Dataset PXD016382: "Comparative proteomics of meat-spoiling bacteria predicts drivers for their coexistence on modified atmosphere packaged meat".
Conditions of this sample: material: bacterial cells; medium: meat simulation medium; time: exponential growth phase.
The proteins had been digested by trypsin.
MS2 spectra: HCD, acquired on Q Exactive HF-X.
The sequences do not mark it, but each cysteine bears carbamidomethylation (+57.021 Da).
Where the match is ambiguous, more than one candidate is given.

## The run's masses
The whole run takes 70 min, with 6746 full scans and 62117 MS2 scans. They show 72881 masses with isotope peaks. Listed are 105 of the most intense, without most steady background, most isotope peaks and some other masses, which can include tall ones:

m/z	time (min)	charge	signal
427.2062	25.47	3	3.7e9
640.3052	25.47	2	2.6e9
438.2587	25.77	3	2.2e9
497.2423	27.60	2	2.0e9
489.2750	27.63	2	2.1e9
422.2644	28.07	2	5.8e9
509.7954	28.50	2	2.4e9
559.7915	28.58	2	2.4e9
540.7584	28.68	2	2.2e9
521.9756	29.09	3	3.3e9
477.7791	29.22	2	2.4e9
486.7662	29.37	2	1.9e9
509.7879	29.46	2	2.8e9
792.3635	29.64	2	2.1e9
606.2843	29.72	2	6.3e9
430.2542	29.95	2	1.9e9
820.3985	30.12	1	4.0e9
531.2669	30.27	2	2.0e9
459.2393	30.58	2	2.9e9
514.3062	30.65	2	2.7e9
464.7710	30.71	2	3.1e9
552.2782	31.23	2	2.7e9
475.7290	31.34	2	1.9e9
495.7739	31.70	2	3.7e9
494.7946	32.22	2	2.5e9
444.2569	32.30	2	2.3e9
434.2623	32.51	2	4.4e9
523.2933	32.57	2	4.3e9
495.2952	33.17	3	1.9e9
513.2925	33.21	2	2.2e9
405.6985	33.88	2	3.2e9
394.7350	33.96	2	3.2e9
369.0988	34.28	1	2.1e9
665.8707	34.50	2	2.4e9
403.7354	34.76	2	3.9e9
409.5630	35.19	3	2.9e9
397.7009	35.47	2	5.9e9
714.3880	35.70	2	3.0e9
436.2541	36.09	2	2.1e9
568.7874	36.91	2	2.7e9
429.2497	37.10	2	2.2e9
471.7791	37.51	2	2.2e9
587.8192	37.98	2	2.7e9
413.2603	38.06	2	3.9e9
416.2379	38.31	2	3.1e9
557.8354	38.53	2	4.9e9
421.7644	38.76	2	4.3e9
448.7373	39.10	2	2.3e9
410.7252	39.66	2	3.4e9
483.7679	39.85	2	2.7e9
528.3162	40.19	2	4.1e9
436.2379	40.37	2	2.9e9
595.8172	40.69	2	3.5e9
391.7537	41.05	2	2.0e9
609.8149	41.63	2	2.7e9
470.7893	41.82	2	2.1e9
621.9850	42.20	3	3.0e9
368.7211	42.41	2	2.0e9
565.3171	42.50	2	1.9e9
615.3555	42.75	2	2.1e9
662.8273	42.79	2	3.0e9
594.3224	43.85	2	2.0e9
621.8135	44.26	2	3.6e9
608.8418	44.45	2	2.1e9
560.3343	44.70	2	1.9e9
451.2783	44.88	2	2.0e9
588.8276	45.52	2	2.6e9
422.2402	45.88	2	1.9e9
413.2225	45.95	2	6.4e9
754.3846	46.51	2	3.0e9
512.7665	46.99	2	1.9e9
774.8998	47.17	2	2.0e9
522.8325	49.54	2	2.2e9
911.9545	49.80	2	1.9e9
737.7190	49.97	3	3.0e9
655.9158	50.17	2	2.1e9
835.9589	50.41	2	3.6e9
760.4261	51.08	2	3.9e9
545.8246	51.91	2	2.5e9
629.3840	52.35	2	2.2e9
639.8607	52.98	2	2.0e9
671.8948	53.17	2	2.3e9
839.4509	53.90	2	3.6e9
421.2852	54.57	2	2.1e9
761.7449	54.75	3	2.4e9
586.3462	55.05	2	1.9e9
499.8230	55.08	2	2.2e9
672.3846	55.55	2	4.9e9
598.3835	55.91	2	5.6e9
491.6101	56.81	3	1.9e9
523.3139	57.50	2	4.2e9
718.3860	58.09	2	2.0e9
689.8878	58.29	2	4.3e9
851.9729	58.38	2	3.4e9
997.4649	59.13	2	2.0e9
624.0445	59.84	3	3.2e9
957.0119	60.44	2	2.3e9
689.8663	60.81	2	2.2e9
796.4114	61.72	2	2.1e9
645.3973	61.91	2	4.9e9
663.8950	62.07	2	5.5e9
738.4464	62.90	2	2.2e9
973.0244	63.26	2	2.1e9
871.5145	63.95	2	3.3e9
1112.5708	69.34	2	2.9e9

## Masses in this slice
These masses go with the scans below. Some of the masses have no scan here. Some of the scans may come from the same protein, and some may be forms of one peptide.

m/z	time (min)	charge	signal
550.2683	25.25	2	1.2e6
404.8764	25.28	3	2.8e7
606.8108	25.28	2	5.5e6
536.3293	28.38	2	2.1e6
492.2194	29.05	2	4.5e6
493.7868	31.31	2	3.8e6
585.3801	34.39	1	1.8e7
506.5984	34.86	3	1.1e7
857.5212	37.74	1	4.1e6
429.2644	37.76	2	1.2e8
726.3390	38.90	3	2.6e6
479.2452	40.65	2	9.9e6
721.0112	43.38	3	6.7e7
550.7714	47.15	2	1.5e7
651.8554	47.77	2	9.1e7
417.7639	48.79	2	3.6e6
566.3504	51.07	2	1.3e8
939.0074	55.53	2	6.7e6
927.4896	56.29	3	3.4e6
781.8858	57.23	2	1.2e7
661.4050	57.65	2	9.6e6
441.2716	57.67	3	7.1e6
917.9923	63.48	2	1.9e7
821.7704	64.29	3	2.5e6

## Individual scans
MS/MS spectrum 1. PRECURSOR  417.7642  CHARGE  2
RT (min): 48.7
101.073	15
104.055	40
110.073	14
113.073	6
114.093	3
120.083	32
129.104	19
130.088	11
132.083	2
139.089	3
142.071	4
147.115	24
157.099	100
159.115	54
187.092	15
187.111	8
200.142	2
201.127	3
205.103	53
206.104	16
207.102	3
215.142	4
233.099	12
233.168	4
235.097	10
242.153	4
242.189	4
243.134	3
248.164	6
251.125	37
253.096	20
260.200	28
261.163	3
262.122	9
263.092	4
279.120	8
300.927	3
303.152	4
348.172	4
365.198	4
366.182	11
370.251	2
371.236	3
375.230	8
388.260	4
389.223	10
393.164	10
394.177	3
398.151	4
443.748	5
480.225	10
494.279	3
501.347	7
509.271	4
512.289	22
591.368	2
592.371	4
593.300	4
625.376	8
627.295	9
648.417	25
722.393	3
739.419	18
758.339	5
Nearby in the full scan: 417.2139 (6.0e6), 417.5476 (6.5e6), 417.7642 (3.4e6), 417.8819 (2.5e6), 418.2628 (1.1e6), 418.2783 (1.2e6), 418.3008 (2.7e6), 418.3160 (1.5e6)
Ranking:
#1 SVFLQLK, firm
From: Uncharacterized protein (CKN69_04950, A0A7Z8G4M2)
Assignments: 147.115 (y1); 260.200 (y2); 388.260 (y3); 501.347 (y4); 648.417 (y5); 187.111 (b2); 129.104 (y1-18); 130.088 (y1-17); 242.189 (y2-18); 370.251 (y3-18); 371.236 (y3-17); 159.115 (a2); 389.223 (int(FLQ)); 101.073 (Q immonium); 120.083 (F immonium)
Probable co-eluting peptide: TMMFNIHDLK [z=3] - 233.099 (b2); 375.230 (y3); 512.289 (y4); 625.376 (y5); 739.419 (y6)

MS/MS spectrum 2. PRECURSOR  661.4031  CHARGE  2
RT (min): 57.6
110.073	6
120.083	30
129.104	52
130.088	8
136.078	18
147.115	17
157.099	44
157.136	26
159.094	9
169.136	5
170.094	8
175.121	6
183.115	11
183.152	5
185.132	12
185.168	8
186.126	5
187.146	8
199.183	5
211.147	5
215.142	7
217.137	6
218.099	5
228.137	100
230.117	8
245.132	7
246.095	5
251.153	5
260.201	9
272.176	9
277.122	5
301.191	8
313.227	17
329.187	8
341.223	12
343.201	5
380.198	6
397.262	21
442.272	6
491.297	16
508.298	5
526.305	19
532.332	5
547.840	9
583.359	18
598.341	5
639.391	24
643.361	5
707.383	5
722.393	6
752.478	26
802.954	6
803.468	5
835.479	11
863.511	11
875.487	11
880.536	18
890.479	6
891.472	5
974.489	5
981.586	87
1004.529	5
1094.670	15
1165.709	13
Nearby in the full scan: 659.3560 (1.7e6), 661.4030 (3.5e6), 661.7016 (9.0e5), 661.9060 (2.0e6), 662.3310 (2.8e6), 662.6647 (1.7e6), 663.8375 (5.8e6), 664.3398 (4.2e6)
Ranking:
#1 GVAITQLLEHLK, firm
From: Hydrolase (CKN69_06860, A0A7Z8CYS2)
Assignments: 147.115 (y1); 260.201 (y2); 397.262 (y3); 526.305 (y4); 639.391 (y5); 752.478 (y6); 880.536 (y7); 981.586 (y8); 491.297 (y8^2+); 1094.670 (y9); 547.840 (y9^2+); 1165.709 (y10); 583.359 (y10^2+); 157.099 (b2); 228.137 (b3); 341.223 (b4); 442.272 (b5); 130.088 (y1-17); 508.298 (y4-18); 863.511 (y7-17); 129.104 (a2); 313.227 (a4); 157.136 (int(AI-28)); 185.132 (int(AI)); 187.146 (int(IT-28)); 215.142 (int(IT)); 230.117 (int(TQ)); 251.153 (int(HL)); 343.201 (int(ITQ)); 380.198 (int(LEH)); 110.073 (H immonium)

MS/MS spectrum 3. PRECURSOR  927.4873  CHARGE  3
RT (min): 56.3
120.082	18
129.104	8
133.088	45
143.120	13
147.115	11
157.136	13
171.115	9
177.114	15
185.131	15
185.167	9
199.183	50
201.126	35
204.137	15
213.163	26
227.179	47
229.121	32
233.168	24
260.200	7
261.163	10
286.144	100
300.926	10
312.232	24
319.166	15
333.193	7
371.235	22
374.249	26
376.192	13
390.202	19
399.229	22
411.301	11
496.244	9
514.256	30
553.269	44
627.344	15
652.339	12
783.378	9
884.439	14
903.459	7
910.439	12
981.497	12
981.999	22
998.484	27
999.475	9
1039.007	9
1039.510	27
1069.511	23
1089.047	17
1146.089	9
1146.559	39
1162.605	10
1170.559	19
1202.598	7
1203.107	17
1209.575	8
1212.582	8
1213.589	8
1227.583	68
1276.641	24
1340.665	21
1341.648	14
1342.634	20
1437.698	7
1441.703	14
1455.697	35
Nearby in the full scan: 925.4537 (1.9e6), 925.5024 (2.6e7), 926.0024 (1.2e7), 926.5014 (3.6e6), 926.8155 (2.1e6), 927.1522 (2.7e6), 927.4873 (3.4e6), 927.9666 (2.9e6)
Ranking:
#1 IIFIDVDGTLCDDTGRVPESAATAIK via the M+3 peak, tentative
From: Hydrolase (CKN69_06860, A0A7Z8CYS2), if the peptide is right
Assignments: 147.115 (y1); 260.200 (y2); 981.497 (y19^2+); 1039.007 (y20^2+); 1202.598 (y23^2+); 227.179 (b2); 374.249 (b3); 129.104 (y1-18); 199.183 (a2); 120.082 (F immonium); 981.999 (y19^2+ M+1); 1039.510 (y20^2+ M+1); 1203.107 (y23^2+ M+1)

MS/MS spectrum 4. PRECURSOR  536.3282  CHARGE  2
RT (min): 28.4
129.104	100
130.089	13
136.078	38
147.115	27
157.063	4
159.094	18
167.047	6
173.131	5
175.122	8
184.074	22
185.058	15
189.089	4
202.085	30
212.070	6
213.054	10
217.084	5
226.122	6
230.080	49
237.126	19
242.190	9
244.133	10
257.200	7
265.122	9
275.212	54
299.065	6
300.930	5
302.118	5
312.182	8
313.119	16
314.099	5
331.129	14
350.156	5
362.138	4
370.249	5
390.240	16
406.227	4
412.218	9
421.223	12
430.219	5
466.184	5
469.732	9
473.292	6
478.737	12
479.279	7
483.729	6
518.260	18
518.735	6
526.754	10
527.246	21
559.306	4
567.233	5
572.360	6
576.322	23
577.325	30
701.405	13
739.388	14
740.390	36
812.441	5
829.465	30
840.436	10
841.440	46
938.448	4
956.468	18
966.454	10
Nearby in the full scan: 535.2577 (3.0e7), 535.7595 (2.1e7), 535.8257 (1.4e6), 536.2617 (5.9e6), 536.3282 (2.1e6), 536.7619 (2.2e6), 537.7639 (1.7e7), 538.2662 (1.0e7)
Ranking:
#1 LKQEVLNAR via the M+1 peak, good
From: Uncharacterized protein (CKN69_04950, A0A7Z8G4M2)
Assignments: 175.122 (y1); 473.292 (y4); 572.360 (y5); 701.405 (y6); 829.465 (y7); 479.279 (y8^2+); 242.190 (b2); 370.249 (b3); 812.441 (y7-17); 406.227 (y7-18^2+)

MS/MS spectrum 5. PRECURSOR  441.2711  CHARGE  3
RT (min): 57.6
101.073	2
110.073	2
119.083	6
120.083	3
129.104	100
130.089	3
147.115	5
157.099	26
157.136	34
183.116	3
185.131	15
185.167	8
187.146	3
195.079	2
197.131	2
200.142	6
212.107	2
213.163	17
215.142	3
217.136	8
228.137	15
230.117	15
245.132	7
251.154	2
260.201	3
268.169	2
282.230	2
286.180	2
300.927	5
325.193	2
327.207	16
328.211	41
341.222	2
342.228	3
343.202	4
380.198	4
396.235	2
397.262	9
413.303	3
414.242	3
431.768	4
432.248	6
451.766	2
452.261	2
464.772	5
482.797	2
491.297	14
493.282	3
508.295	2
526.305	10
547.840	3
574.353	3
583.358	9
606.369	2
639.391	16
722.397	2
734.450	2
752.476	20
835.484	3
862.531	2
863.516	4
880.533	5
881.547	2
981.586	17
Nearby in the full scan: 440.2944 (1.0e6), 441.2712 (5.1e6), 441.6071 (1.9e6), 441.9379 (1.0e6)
Same neutral mass as scan 2, at another charge and at about the same time. Shared peaks include scan 2's y4, y5, y6, y7, y8, y8^2+, y9^2+ and y10^2+.
Ranking:
#1 GVAITQLLEHLK, firm
From: Hydrolase (CKN69_06860, A0A7Z8CYS2)
Assignments: 147.115 (y1); 260.201 (y2); 397.262 (y3); 526.305 (y4); 639.391 (y5); 752.476 (y6); 880.533 (y7); 981.586 (y8); 491.297 (y8^2+); 547.840 (y9^2+); 583.358 (y10^2+); 157.099 (b2); 228.137 (b3); 341.222 (b4); 130.089 (y1-17); 508.295 (y4-18); 862.531 (y7-18); 863.516 (y7-17); 431.768 (y7-18^2+); 574.353 (y10-18^2+); 129.104 (a2); 200.142 (a3); 157.136 (int(AI-28)); 185.131 (int(AI)); 187.146 (int(IT-28)); 197.131 (int(IT-18)); 212.107 (int(TQ-18)); 215.142 (int(IT)); 230.117 (int(TQ)); 251.154 (int(HL)); 268.169 (int(AIT-18)); 286.180 (int(AIT)); 325.193 (int(ITQ-18)); 343.202 (int(ITQ)); 380.198 (int(LEH)); 414.242 (int(AITQ)); 493.282 (int(LLEH)); 101.073 (Q immonium); 110.073 (H immonium)

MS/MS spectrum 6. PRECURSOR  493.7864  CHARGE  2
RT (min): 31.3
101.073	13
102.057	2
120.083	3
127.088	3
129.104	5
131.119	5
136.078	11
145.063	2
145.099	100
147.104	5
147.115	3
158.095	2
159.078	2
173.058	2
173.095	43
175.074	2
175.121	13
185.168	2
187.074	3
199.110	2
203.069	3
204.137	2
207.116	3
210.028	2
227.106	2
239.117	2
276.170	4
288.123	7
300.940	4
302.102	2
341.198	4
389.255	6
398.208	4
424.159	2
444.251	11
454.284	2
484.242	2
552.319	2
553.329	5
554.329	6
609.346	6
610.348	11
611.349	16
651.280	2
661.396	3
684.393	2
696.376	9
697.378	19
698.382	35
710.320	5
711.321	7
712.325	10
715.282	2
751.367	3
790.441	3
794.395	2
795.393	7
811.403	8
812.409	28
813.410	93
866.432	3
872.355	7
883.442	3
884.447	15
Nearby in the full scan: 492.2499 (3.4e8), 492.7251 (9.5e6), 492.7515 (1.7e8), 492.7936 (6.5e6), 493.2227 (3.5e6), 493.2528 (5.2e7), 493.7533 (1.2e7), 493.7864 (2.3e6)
Ranking:
#1 VPESAATAIK, good
From: Hydrolase (CKN69_06860, A0A7Z8CYS2)
Assignments: 147.115 (y1); 661.396 (y7); 790.441 (y8); 444.251 (y9^2+); 484.242 (b5); 129.104 (y1-18); 102.057 (E immonium)
Probable co-eluting peptide: TADSGYLTR [z=2] - 173.095 (b2); 175.121 (y1); 276.170 (y2); 288.123 (b3); 389.255 (y3); 552.319 (y4); 609.346 (y5); 696.376 (y6); 811.403 (y7)

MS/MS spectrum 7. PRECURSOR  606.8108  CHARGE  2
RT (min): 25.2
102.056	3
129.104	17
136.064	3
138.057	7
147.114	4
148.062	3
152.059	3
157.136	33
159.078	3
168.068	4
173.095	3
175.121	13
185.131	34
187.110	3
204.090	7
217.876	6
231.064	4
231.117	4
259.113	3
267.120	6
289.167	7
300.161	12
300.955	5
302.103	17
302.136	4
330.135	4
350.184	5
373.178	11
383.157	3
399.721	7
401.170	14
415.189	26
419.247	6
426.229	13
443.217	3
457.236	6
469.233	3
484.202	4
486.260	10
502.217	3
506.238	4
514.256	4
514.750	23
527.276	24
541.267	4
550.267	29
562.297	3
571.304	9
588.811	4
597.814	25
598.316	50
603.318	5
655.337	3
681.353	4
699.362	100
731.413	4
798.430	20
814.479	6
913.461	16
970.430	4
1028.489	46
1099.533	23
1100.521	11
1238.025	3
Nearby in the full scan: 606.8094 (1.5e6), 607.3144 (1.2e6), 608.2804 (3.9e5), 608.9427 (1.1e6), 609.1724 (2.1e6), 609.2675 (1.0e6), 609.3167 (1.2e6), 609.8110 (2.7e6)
Ranking:
#1 IADDVTATHNR, firm
From: Hydrolase (CKN69_06860, A0A7Z8CYS2)
Assignments: 175.121 (y1); 289.167 (y2); 426.229 (y3); 527.276 (y4); 598.316 (y5); 699.362 (y6); 350.184 (y6^2+); 798.430 (y7); 399.721 (y7^2+); 913.461 (y8); 457.236 (y8^2+); 1028.489 (y9); 514.750 (y9^2+); 1099.533 (y10); 550.267 (y10^2+); 185.131 (b2); 300.161 (b3); 415.189 (b4); 514.256 (b5); 681.353 (y6-18); 506.238 (y9-17^2+); 541.267 (y10-18^2+); 157.136 (a2); 486.260 (a5); 597.814 (precursor-18^2+); 173.095 (int(TA)); 231.064 (int(DD)); 302.103 (int(ADD)); 330.135 (int(DDV)); 401.170 (int(ADDV))

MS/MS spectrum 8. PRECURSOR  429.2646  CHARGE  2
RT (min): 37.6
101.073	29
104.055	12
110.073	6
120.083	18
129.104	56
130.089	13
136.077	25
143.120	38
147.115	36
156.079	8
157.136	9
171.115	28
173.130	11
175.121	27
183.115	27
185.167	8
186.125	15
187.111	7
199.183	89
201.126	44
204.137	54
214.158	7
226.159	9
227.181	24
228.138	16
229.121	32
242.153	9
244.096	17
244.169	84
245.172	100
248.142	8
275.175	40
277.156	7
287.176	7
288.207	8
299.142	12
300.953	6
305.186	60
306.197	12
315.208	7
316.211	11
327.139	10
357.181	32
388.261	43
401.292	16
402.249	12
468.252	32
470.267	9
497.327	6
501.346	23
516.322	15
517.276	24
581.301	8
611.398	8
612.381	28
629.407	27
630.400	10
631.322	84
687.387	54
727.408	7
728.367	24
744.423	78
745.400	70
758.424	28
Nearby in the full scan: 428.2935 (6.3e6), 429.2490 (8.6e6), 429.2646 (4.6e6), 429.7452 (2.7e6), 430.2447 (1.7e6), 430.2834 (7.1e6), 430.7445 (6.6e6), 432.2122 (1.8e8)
Ranking:
#1 LDQILAGK, firm
From: Peptide chain release factor 1 (prfA, A0A2R7ZYJ0)
Assignments: 147.115 (y1); 204.137 (y2); 275.175 (y3); 388.261 (y4); 501.346 (y5); 629.407 (y6); 315.208 (y6^2+); 229.121 (b2); 357.181 (b3); 470.267 (b4); 129.104 (y1-18); 130.089 (y1-17); 186.125 (y2-18); 187.111 (y2-17); 612.381 (y6-17); 727.408 (y7-17); 201.126 (a2); 242.153 (int(LAG)); 101.073 (Q immonium)

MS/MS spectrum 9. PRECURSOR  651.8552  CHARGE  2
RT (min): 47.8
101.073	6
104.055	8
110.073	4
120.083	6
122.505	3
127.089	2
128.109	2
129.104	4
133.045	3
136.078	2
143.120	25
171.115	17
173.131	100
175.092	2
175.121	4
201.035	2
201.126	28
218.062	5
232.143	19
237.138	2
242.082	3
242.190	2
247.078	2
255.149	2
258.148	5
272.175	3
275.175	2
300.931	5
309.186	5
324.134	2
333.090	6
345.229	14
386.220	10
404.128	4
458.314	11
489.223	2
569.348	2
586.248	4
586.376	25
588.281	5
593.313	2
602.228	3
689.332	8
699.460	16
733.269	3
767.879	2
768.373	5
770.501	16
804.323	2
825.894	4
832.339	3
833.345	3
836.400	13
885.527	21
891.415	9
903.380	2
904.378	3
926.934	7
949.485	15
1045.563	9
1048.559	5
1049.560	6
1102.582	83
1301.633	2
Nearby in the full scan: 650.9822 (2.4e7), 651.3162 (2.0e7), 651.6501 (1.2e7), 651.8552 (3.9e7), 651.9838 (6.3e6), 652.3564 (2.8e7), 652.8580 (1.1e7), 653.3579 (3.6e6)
Ranking:
#1 TVGCDAIQIIGR, firm
From: Ribosome assembly RNA-binding protein YhbY (yhbY, A0A2R8A1C4)
Assignments: 175.121 (y1); 232.143 (y2); 345.229 (y3); 458.314 (y4); 586.376 (y5); 699.460 (y6); 770.501 (y7); 885.527 (y8); 1045.563 (y9); 1102.582 (y10); 201.126 (b2); 258.148 (b3); 569.348 (y5-17); 173.131 (a2); 218.062 (int(GC)); 333.090 (int(GCD)); 404.128 (int(GCDA)); 101.073 (Q immonium); 133.045 (C(cam) immonium)
Probable co-eluting peptide: VAMDYADHVIFTSDNPR [z=3] - 171.115 (b2); 272.175 (y2); 386.220 (y3); 588.281 (y5); 689.332 (y6); 836.400 (y7); 903.380 (b8); 949.485 (y8); 1048.559 (y9)

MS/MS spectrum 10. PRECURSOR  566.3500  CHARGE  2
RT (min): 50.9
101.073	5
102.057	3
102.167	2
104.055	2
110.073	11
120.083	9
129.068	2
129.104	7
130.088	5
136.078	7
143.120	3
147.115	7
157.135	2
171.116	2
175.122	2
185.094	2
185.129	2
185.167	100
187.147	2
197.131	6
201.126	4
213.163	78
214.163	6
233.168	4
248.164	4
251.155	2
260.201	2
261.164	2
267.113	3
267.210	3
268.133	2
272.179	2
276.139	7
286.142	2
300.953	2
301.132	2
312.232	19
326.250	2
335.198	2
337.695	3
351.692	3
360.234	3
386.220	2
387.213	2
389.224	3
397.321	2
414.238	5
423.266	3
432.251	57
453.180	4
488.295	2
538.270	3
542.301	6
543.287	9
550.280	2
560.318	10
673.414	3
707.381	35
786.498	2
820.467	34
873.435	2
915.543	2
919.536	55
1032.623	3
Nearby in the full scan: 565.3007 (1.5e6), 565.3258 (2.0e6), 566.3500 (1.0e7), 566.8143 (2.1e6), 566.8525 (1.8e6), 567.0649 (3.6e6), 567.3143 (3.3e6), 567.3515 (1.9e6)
Ranking:
#1 VIVLFQPSTK, firm
From: Ribosome assembly RNA-binding protein YhbY (yhbY, A0A2R8A1C4)
Assignments: 147.115 (y1); 248.164 (y2); 335.198 (y3); 432.251 (y4); 707.381 (y6); 820.467 (y7); 919.536 (y8); 1032.623 (y9); 213.163 (b2); 312.232 (b3); 129.104 (y1-18); 130.088 (y1-17); 414.238 (y4-18); 542.301 (y5-18); 543.287 (y5-17); 185.167 (a2); 185.094 (int(PS)); 233.168 (int(LF-28)); 261.164 (int(LF)); 268.133 (int(PST-18)); 276.139 (int(FQ)); 286.142 (int(PST)); 326.250 (int(IVL)); 360.234 (int(VLF)); 389.224 (int(LFQ)); 488.295 (int(VLFQ)); 101.073 (Q immonium); 120.083 (F immonium); 214.163 (b2 M+1)
Probable co-eluting peptide: QIINNHAISTQEELLHYLK [z=4] - 260.201 (y2); 423.266 (y3); 673.414 (y5); 786.498 (y6); 915.543 (y7)

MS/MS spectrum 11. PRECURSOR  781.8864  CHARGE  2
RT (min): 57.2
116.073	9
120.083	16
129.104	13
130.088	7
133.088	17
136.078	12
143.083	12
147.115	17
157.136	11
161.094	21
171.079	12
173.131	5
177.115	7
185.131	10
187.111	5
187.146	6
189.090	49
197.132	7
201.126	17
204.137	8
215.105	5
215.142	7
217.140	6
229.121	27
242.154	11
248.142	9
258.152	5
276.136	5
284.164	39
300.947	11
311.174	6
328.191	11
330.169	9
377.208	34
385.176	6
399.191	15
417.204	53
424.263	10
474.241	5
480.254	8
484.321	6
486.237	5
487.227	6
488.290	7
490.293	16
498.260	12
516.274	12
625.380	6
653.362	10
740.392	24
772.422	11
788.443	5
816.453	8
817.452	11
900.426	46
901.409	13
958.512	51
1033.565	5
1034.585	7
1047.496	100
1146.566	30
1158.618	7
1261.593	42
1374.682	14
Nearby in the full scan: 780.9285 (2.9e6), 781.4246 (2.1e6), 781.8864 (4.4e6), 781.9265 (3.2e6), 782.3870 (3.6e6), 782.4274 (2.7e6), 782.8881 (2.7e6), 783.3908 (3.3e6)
Ranking:
#1 STLDVFCSYLTEK, firm
From: Hydrolase (CKN69_06860, A0A7Z8CYS2)
Assignments: 147.115 (y1); 377.208 (y3); 490.293 (y4); 653.362 (y5); 740.392 (y6); 900.426 (y7); 1047.496 (y8); 1146.566 (y9); 1261.593 (y10); 1374.682 (y11); 189.090 (b2); 417.204 (b4); 516.274 (b5); 129.104 (y1-18); 130.088 (y1-17); 171.079 (b2-18); 284.164 (b3-18); 399.191 (b4-18); 498.260 (b5-18); 161.094 (a2); 187.111 (int(DV-28)); 187.146 (int(TL-28)); 197.132 (int(TL-18)); 201.126 (int(LD-28)); 215.105 (int(DV)); 215.142 (int(TL)); 229.121 (int(LD)); 328.191 (int(LDV)); 330.169 (int(TLD)); 120.083 (F immonium); 136.078 (Y immonium)

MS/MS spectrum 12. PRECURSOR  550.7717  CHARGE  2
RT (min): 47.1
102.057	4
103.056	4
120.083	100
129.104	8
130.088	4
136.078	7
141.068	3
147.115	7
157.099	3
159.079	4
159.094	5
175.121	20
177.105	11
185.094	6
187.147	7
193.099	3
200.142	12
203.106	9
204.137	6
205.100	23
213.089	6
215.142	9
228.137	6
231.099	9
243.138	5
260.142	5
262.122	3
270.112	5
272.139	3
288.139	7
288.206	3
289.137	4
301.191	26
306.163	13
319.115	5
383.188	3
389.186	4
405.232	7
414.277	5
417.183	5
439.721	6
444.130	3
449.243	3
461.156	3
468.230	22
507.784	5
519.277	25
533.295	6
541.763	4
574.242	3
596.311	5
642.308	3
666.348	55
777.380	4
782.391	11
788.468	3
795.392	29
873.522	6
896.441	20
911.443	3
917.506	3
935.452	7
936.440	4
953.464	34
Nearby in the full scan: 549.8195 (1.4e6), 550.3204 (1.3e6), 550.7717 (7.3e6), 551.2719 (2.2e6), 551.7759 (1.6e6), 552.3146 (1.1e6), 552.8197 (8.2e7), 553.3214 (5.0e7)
Ranking:
#1 FGTEFNVMR, firm
From: Hydrolase (CKN69_06860, A0A7Z8CYS2)
Assignments: 175.121 (y1); 306.163 (y2); 405.232 (y3); 519.277 (y4); 260.142 (y4^2+); 666.348 (y5); 795.392 (y6); 896.441 (y7); 953.464 (y8); 205.100 (b2); 289.137 (y2-17); 777.380 (y6-18); 439.721 (y7-18^2+); 935.452 (y8-18); 936.440 (y8-17); 468.230 (y8-18^2+); 288.139 (b3-18); 417.183 (b4-18); 177.105 (a2); 541.763 (precursor-18^2+); 141.068 (int(GT-18)); 159.079 (int(GT)); 203.106 (int(TE-28)); 213.089 (int(TE-18)); 231.099 (int(TE)); 262.122 (int(FN)); 102.057 (E immonium); 120.083 (F immonium)

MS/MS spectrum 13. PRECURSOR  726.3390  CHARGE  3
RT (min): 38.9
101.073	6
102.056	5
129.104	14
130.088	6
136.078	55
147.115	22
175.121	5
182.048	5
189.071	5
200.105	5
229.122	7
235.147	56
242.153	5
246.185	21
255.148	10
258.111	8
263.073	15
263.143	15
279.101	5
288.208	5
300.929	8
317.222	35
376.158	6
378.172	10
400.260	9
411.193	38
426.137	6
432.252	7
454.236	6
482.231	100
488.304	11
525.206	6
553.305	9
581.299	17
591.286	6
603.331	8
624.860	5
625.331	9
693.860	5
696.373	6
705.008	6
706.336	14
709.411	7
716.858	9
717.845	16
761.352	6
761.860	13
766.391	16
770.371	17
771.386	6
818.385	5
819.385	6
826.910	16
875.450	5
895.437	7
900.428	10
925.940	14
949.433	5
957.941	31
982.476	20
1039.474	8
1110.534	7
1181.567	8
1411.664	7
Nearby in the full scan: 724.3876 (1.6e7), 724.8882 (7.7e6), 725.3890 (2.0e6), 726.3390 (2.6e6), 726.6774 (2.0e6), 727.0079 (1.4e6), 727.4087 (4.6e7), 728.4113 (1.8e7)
Ranking:
#1 VYDM[+15.9949]LQTEAQSEYDANRK, firm
From: Peptide chain release factor 1 (prfA, A0A2R7ZYJ0)
Assignments: 147.115 (y1); 488.304 (y4); 603.331 (y5); 766.391 (y6); 895.437 (y7); 982.476 (y8); 1110.534 (y9); 1181.567 (y10); 591.286 (y10^2+); 1411.664 (y12); 706.336 (y12^2+); 770.371 (y13^2+); 826.910 (y14^2+); 900.428 (y15^2+); 957.941 (y16^2+); 1039.474 (y17^2+); 263.143 (b2); 378.172 (b3); 525.206 (b4); 129.104 (y1-18); 130.088 (y1-17); 761.352 (y13-18^2+); 761.860 (y13-17^2+); 925.940 (y16-64^2+); 949.433 (y16-17^2+); 235.147 (a2); 705.008 (precursor-64^3+); 200.105 (int(AQ)); 242.153 (int(LQ)); 263.073 (int(DM[+15.9949])); 279.101 (int(YD)); 376.158 (int(DM[+15.9949]L)); 426.137 (int(YDM[+15.9949])); 101.073 (Q immonium); 102.056 (E immonium); 136.078 (Y immonium)

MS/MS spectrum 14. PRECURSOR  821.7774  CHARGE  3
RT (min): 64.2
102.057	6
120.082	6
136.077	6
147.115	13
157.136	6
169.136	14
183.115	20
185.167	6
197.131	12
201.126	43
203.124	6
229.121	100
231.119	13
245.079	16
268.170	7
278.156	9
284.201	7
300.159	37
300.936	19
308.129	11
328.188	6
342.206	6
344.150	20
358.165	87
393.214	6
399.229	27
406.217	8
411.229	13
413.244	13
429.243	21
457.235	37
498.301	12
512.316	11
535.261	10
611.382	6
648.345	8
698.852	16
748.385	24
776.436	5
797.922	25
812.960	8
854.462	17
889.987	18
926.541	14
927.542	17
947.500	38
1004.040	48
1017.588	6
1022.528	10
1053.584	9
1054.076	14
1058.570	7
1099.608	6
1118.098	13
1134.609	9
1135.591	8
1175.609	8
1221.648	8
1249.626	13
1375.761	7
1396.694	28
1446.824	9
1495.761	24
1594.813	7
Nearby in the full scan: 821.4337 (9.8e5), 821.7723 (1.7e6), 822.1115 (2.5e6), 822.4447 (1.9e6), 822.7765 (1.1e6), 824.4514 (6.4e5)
Ranking:
#1 LDEVIDALVVFDQTEKLEQMK, good
From: Peptide chain release factor 1 (prfA, A0A2R7ZYJ0)
Assignments: 147.115 (y1); 278.156 (y2); 406.217 (y3); 535.261 (y4); 648.345 (y5); 776.436 (y6); 1249.626 (y10); 1396.694 (y11); 698.852 (y11^2+); 1495.761 (y12); 748.385 (y12^2+); 797.922 (y13^2+); 854.462 (y14^2+); 889.987 (y15^2+); 947.500 (y16^2+); 1004.040 (y17^2+); 1053.584 (y18^2+); 1118.098 (y19^2+); 1175.609 (y20^2+); 229.121 (b2); 358.165 (b3); 457.235 (b4); 201.126 (a2); 429.243 (a4); 245.079 (int(DE)); 284.201 (int(ALV)); 300.159 (int(IDA)); 328.188 (int(VID)); 342.206 (int(EVI)); 344.150 (int(DEV)); 399.229 (int(VIDA)); 413.244 (int(IDAL)); 102.057 (E immonium); 120.082 (F immonium)

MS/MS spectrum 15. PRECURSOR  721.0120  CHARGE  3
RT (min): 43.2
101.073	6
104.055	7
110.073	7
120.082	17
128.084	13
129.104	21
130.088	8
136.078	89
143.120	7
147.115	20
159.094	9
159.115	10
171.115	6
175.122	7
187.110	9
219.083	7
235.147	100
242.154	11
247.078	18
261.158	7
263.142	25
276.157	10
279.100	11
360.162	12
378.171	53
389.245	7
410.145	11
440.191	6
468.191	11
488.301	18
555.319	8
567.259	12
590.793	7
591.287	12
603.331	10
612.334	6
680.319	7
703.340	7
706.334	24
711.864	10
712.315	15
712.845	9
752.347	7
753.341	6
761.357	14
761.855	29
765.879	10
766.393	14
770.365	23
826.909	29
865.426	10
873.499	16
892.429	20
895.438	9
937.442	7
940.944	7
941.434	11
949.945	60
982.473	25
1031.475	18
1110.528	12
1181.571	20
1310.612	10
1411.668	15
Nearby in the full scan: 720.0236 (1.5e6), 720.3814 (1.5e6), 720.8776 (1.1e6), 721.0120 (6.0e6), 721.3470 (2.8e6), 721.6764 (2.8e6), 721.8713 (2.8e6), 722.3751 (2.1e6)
Compared with scan 13, the neutral mass is about 15.98 Da lighter. Shared peaks include that scan's y8, y9, y10, y10^2+, y12, y12^2+, y13^2+ and y14^2+. Shifted by that mass, divided by the ion's charge: that scan's y15^2+ to 892.429, y16^2+ to 949.945, y17^2+ to 1031.475.
Ranking:
#1 VYDMLQTEAQSEYDANRK, firm
From: Peptide chain release factor 1 (prfA, A0A2R7ZYJ0)
Assignments: 147.115 (y1); 488.301 (y4); 603.331 (y5); 766.393 (y6); 895.438 (y7); 982.473 (y8); 1110.528 (y9); 1181.571 (y10); 591.287 (y10^2+); 1310.612 (y11); 1411.668 (y12); 706.334 (y12^2+); 770.365 (y13^2+); 826.909 (y14^2+); 892.429 (y15^2+); 949.945 (y16^2+); 1031.475 (y17^2+); 263.142 (b2); 378.171 (b3); 129.104 (y1-18); 130.088 (y1-17); 761.357 (y13-18^2+); 761.855 (y13-17^2+); 940.944 (y16-18^2+); 941.434 (y16-17^2+); 360.162 (b3-18); 235.147 (a2); 219.083 (int(DM-28)); 242.154 (int(LQ)); 247.078 (int(DM)); 279.100 (int(YD)); 410.145 (int(YDM)); 101.073 (Q immonium); 104.055 (M immonium); 136.078 (Y immonium)

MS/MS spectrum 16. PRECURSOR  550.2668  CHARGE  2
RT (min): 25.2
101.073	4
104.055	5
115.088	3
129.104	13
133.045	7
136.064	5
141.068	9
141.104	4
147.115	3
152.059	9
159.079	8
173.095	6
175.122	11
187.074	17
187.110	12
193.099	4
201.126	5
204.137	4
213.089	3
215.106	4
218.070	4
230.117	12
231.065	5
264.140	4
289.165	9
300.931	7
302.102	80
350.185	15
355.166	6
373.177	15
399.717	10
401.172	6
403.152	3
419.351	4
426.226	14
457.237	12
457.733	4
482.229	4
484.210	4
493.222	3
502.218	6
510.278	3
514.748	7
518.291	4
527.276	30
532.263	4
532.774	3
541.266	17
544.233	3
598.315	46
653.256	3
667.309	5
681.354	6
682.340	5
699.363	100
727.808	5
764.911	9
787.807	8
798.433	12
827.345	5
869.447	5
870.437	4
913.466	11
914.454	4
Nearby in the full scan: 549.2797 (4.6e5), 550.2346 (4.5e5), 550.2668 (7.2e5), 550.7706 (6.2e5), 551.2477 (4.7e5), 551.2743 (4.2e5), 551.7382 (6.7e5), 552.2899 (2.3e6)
Against scan 7, this peptide measures about 113.09 Da lighter. The two peak together, so the shorter may have broken off the longer in the ion source. The peaks in common include scan 7's y5, y6, y6^2+, y7, y7^2+, y8, y8^2+ and y9^2+. Shifted by that mass: scan 7's b3 to 187.074 (b2 here), b4 to 302.102 (b3 here), b5 to 401.172 (b4 here).
Ranking:
#1 ADDVTATHNR, firm
From: Hydrolase (CKN69_06860, A0A7Z8CYS2)
Assignments: 175.122 (y1); 289.165 (y2); 426.226 (y3); 527.276 (y4); 598.315 (y5); 699.363 (y6); 350.185 (y6^2+); 798.433 (y7); 399.717 (y7^2+); 913.466 (y8); 457.237 (y8^2+); 514.748 (y9^2+); 187.074 (b2); 302.102 (b3); 401.172 (b4); 502.218 (b5); 681.354 (y6-18); 682.340 (y6-17); 484.210 (b5-18); 159.079 (a2); 373.177 (a4); 541.266 (precursor-18^2+); 173.095 (int(TA)); 187.110 (int(DV-28)); 201.126 (int(VT)); 215.106 (int(DV)); 231.065 (int(DD))

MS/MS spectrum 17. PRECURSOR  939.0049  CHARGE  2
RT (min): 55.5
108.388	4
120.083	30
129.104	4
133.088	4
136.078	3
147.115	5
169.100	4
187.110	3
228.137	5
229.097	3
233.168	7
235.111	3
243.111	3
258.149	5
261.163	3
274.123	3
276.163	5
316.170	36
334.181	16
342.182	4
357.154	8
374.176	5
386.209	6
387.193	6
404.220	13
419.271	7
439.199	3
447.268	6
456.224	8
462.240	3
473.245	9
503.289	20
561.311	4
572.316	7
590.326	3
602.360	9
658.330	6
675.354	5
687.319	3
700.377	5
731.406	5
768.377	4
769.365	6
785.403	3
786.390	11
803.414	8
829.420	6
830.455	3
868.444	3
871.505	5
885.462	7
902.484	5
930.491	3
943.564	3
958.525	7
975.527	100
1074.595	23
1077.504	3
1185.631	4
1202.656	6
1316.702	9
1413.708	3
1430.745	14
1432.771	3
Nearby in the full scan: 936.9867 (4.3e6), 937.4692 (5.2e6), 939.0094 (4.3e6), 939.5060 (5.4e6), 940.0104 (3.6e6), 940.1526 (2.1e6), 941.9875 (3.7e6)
Ranking:
#1 VSFINNQVPFEVVQEK, firm
From: Hydrolase (CKN69_06860, A0A7Z8CYS2)
Assignments: 147.115 (y1); 404.220 (y3); 503.289 (y4); 602.360 (y5); 731.406 (y6); 975.527 (y8); 1074.595 (y9); 1202.656 (y10); 1316.702 (y11); 1430.745 (y12); 187.110 (b2); 334.181 (b3); 447.268 (b4); 561.311 (b5); 675.354 (b6); 803.414 (b7); 902.484 (b8); 129.104 (y1-18); 258.149 (y2-18); 386.209 (y3-18); 387.193 (y3-17); 1185.631 (y10-17); 1413.708 (y12-17); 169.100 (b2-18); 316.170 (b3-18); 658.330 (b6-17); 785.403 (b7-18); 786.390 (b7-17); 885.462 (b8-17); 419.271 (a4); 930.491 (precursor-17^2+); 228.137 (int(IN)); 229.097 (int(NN)); 233.168 (int(FI-28)); 235.111 (int(SF)); 243.111 (int(NQ)); 261.163 (int(FI)); 342.182 (int(INN)); 357.154 (int(NNQ)); 374.176 (int(PFE)); 456.224 (int(NNQV)); 462.240 (int(SFIN)); 473.245 (int(VPFE)); 572.316 (int(PFEVV)); 700.377 (int(PFEVVQ)); 120.083 (F immonium)

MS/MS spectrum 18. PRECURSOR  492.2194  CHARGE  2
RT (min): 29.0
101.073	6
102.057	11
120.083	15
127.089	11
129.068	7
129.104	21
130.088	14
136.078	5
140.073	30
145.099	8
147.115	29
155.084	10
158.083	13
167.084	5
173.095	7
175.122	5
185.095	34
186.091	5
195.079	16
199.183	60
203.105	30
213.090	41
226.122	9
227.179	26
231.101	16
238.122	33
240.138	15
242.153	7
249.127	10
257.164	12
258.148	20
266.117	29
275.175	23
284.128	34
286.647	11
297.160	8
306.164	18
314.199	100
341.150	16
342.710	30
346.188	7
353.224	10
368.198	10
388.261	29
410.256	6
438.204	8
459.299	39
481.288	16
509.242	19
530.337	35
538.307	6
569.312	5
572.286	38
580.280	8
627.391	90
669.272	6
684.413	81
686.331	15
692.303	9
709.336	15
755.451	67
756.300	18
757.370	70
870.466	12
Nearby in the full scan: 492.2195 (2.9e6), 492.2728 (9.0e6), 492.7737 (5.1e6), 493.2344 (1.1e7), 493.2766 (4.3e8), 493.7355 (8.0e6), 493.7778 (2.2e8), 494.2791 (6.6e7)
Ranking:
#1 GGLSDEM[+15.9949]MK, tentative
#2 GGLSDEMM[+15.9949]K, tentative
From: Ribosome assembly RNA-binding protein YhbY (yhbY, A0A2R8A1C4)
Assignments for the leading candidate: 147.115 (y1); 756.300 (y6); 130.088 (y1-17); 297.160 (b4-18)

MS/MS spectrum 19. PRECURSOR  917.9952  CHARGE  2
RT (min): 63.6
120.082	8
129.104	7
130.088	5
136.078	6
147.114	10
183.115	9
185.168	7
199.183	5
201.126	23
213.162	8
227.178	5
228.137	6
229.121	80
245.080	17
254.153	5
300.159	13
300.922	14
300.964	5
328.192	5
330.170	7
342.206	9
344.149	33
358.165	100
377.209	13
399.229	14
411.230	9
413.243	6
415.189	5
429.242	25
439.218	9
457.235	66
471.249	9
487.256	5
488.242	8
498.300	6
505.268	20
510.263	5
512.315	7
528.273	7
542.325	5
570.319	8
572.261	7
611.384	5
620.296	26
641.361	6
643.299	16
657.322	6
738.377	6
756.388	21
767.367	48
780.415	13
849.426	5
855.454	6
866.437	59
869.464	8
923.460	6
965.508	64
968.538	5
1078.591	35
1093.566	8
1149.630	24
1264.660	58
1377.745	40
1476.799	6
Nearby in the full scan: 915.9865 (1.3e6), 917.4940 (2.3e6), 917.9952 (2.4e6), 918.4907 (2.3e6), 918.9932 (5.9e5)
Ranking:
#1 LDEVIDALVVFDQTEK via the M+1 peak, firm
From: Peptide chain release factor 1 (prfA, A0A2R7ZYJ0)
Assignments: 147.114 (y1); 377.209 (y3); 505.268 (y4); 620.296 (y5); 767.367 (y6); 866.437 (y7); 965.508 (y8); 1078.591 (y9); 1149.630 (y10); 1264.660 (y11); 1377.745 (y12); 229.121 (b2); 358.165 (b3); 457.235 (b4); 570.319 (b5); 756.388 (b7); 968.538 (b9); 129.104 (y1-18); 130.088 (y1-17); 487.256 (y4-18); 488.242 (y4-17); 738.377 (b7-18); 201.126 (a2); 330.170 (a3); 429.242 (a4); 542.325 (a5); 185.168 (int(VI-28)); 213.162 (int(VI)); 245.080 (int(DE)); 300.159 (int(IDA)); 328.192 (int(VID)); 342.206 (int(EVI)); 344.149 (int(DEV)); 399.229 (int(VIDA)); 413.243 (int(IDAL)); 120.082 (F immonium)

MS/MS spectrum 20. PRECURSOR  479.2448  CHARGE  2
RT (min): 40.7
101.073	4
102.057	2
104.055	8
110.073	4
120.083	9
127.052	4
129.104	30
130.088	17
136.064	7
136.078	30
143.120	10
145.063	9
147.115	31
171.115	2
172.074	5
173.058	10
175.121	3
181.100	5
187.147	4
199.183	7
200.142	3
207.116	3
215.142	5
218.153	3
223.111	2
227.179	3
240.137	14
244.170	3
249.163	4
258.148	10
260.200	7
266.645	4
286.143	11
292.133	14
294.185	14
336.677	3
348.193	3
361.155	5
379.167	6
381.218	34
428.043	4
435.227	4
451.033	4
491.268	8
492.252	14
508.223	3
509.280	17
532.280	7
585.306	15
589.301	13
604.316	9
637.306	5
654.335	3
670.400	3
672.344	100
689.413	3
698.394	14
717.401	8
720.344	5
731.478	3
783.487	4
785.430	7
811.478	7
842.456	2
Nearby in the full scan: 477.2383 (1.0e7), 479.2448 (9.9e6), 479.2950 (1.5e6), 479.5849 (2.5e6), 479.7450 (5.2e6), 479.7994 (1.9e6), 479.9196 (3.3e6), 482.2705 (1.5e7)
Ranking:
#1 DGIYQSFK, firm
From: Hydrolase (CKN69_06860, A0A7Z8CYS2)
Assignments: 147.115 (y1); 294.185 (y2); 381.218 (y3); 509.280 (y4); 672.344 (y5); 336.677 (y5^2+); 785.430 (y6); 842.456 (y7); 173.058 (b2); 286.143 (b3); 129.104 (y1-18); 130.088 (y1-17); 491.268 (y4-18); 492.252 (y4-17); 654.335 (y5-18); 145.063 (a2); 258.148 (a3); 143.120 (int(GI-28)); 171.115 (int(GI)); 292.133 (int(YQ)); 361.155 (int(YQS-18)); 379.167 (int(YQS)); 101.073 (Q immonium); 120.083 (F immonium); 136.078 (Y immonium)
Probable co-eluting peptide: KGDFVGIMGPSGSGK [z=3] - 348.193 (y4); 435.227 (y5); 532.280 (y6); 589.301 (y7); 604.316 (b6); 717.401 (b7); 720.344 (y8)

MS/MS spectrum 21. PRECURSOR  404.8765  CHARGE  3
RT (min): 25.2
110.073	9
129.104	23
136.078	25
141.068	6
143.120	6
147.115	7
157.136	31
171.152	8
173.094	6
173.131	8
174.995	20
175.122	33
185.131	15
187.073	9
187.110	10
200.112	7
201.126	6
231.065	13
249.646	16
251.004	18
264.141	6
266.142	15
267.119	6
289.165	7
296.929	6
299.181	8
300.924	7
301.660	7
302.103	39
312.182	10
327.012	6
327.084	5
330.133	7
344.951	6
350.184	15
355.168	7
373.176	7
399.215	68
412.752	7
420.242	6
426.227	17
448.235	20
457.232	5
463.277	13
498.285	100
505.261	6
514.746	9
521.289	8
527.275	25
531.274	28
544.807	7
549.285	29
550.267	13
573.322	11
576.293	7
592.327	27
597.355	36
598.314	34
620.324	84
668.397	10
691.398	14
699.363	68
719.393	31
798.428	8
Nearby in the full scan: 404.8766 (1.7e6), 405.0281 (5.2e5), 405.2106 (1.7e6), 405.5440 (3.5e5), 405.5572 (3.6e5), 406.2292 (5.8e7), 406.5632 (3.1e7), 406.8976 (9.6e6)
The same neutral mass as scan 7, at another charge and at about the same time. Shared peaks include scan 7's y4, y5, y6, y6^2+, y7, y8^2+, y9^2+ and y10^2+.
Ranking:
#1 IADDVTATHNR, firm
From: Hydrolase (CKN69_06860, A0A7Z8CYS2)
Assignments: 175.122 (y1); 289.165 (y2); 426.227 (y3); 527.275 (y4); 264.141 (y4^2+); 598.314 (y5); 699.363 (y6); 350.184 (y6^2+); 798.428 (y7); 457.232 (y8^2+); 514.746 (y9^2+); 550.267 (y10^2+); 185.131 (b2); 157.136 (a2); 302.103 (int(ADD)); 330.133 (int(DDV)); 110.073 (H immonium)

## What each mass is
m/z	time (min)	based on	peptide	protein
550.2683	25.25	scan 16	ADDVTATHNR	Hydrolase (A0A7Z8CYS2)
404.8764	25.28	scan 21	IADDVTATHNR	Hydrolase (A0A7Z8CYS2)
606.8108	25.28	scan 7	IADDVTATHNR	Hydrolase (A0A7Z8CYS2)
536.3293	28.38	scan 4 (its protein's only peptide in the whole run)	LKQEVLNAR via the M+1 peak	Uncharacterized protein (A0A7Z8G4M2) (rests on one peptide)
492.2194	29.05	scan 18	GGLSDEM[+15.9949]MK (site uncertain)	yhbY
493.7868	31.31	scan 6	VPESAATAIK	Hydrolase (A0A7Z8CYS2)
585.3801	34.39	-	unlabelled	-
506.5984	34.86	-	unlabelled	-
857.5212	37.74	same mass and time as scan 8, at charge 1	LDQILAGK	prfA
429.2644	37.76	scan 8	LDQILAGK	prfA
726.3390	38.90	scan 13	VYDM[+15.9949]LQTEAQSEYDANRK	prfA
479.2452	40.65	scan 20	DGIYQSFK	Hydrolase (A0A7Z8CYS2)
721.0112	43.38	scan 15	VYDMLQTEAQSEYDANRK	prfA
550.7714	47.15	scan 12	FGTEFNVMR	Hydrolase (A0A7Z8CYS2)
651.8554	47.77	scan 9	TVGCDAIQIIGR	yhbY
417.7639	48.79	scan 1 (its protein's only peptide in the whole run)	SVFLQLK	Uncharacterized protein (A0A7Z8G4M2) (rests on one peptide)
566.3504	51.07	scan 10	VIVLFQPSTK	yhbY
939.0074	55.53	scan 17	VSFINNQVPFEVVQEK	Hydrolase (A0A7Z8CYS2)
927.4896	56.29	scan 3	IIFIDVDGTLCDDTGRVPESAATAIK via the M+3 peak (uncertain)	Hydrolase (A0A7Z8CYS2), if the peptide is right
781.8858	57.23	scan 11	STLDVFCSYLTEK	Hydrolase (A0A7Z8CYS2)
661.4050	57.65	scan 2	GVAITQLLEHLK	Hydrolase (A0A7Z8CYS2)
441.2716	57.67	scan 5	GVAITQLLEHLK	Hydrolase (A0A7Z8CYS2)
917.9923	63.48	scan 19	LDEVIDALVVFDQTEK via the M+1 peak	prfA
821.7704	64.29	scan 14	LDEVIDALVVFDQTEKLEQMK	prfA

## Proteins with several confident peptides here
- Scans 1 and 4: 2 peptides of Uncharacterized protein (CKN69_04950, A0A7Z8G4M2). These scans cover residues 84-90 and 154-162 of its 175 residues.
- Scans 2, 5, 6, 7, 11, 12, 16, 17, 20 and 21: 8 peptides of Hydrolase (CKN69_06860, A0A7Z8CYS2). These scans cover residues 21-30, 139-151, 163-187, 208-219 and 257-275 of its 280 residues. Scan 3 may belong here too.
- Scans 8, 13, 14, 15 and 19: 4 peptides of Peptide chain release factor 1 (prfA, A0A2R7ZYJ0). These scans cover residues 276-293 and 327-355 of its 358 residues.
- Scans 9, 10 and 18: 3 peptides of Ribosome assembly RNA-binding protein YhbY (yhbY, A0A2R8A1C4). These scans cover residues 27-35 and 69-90 of its 106 residues.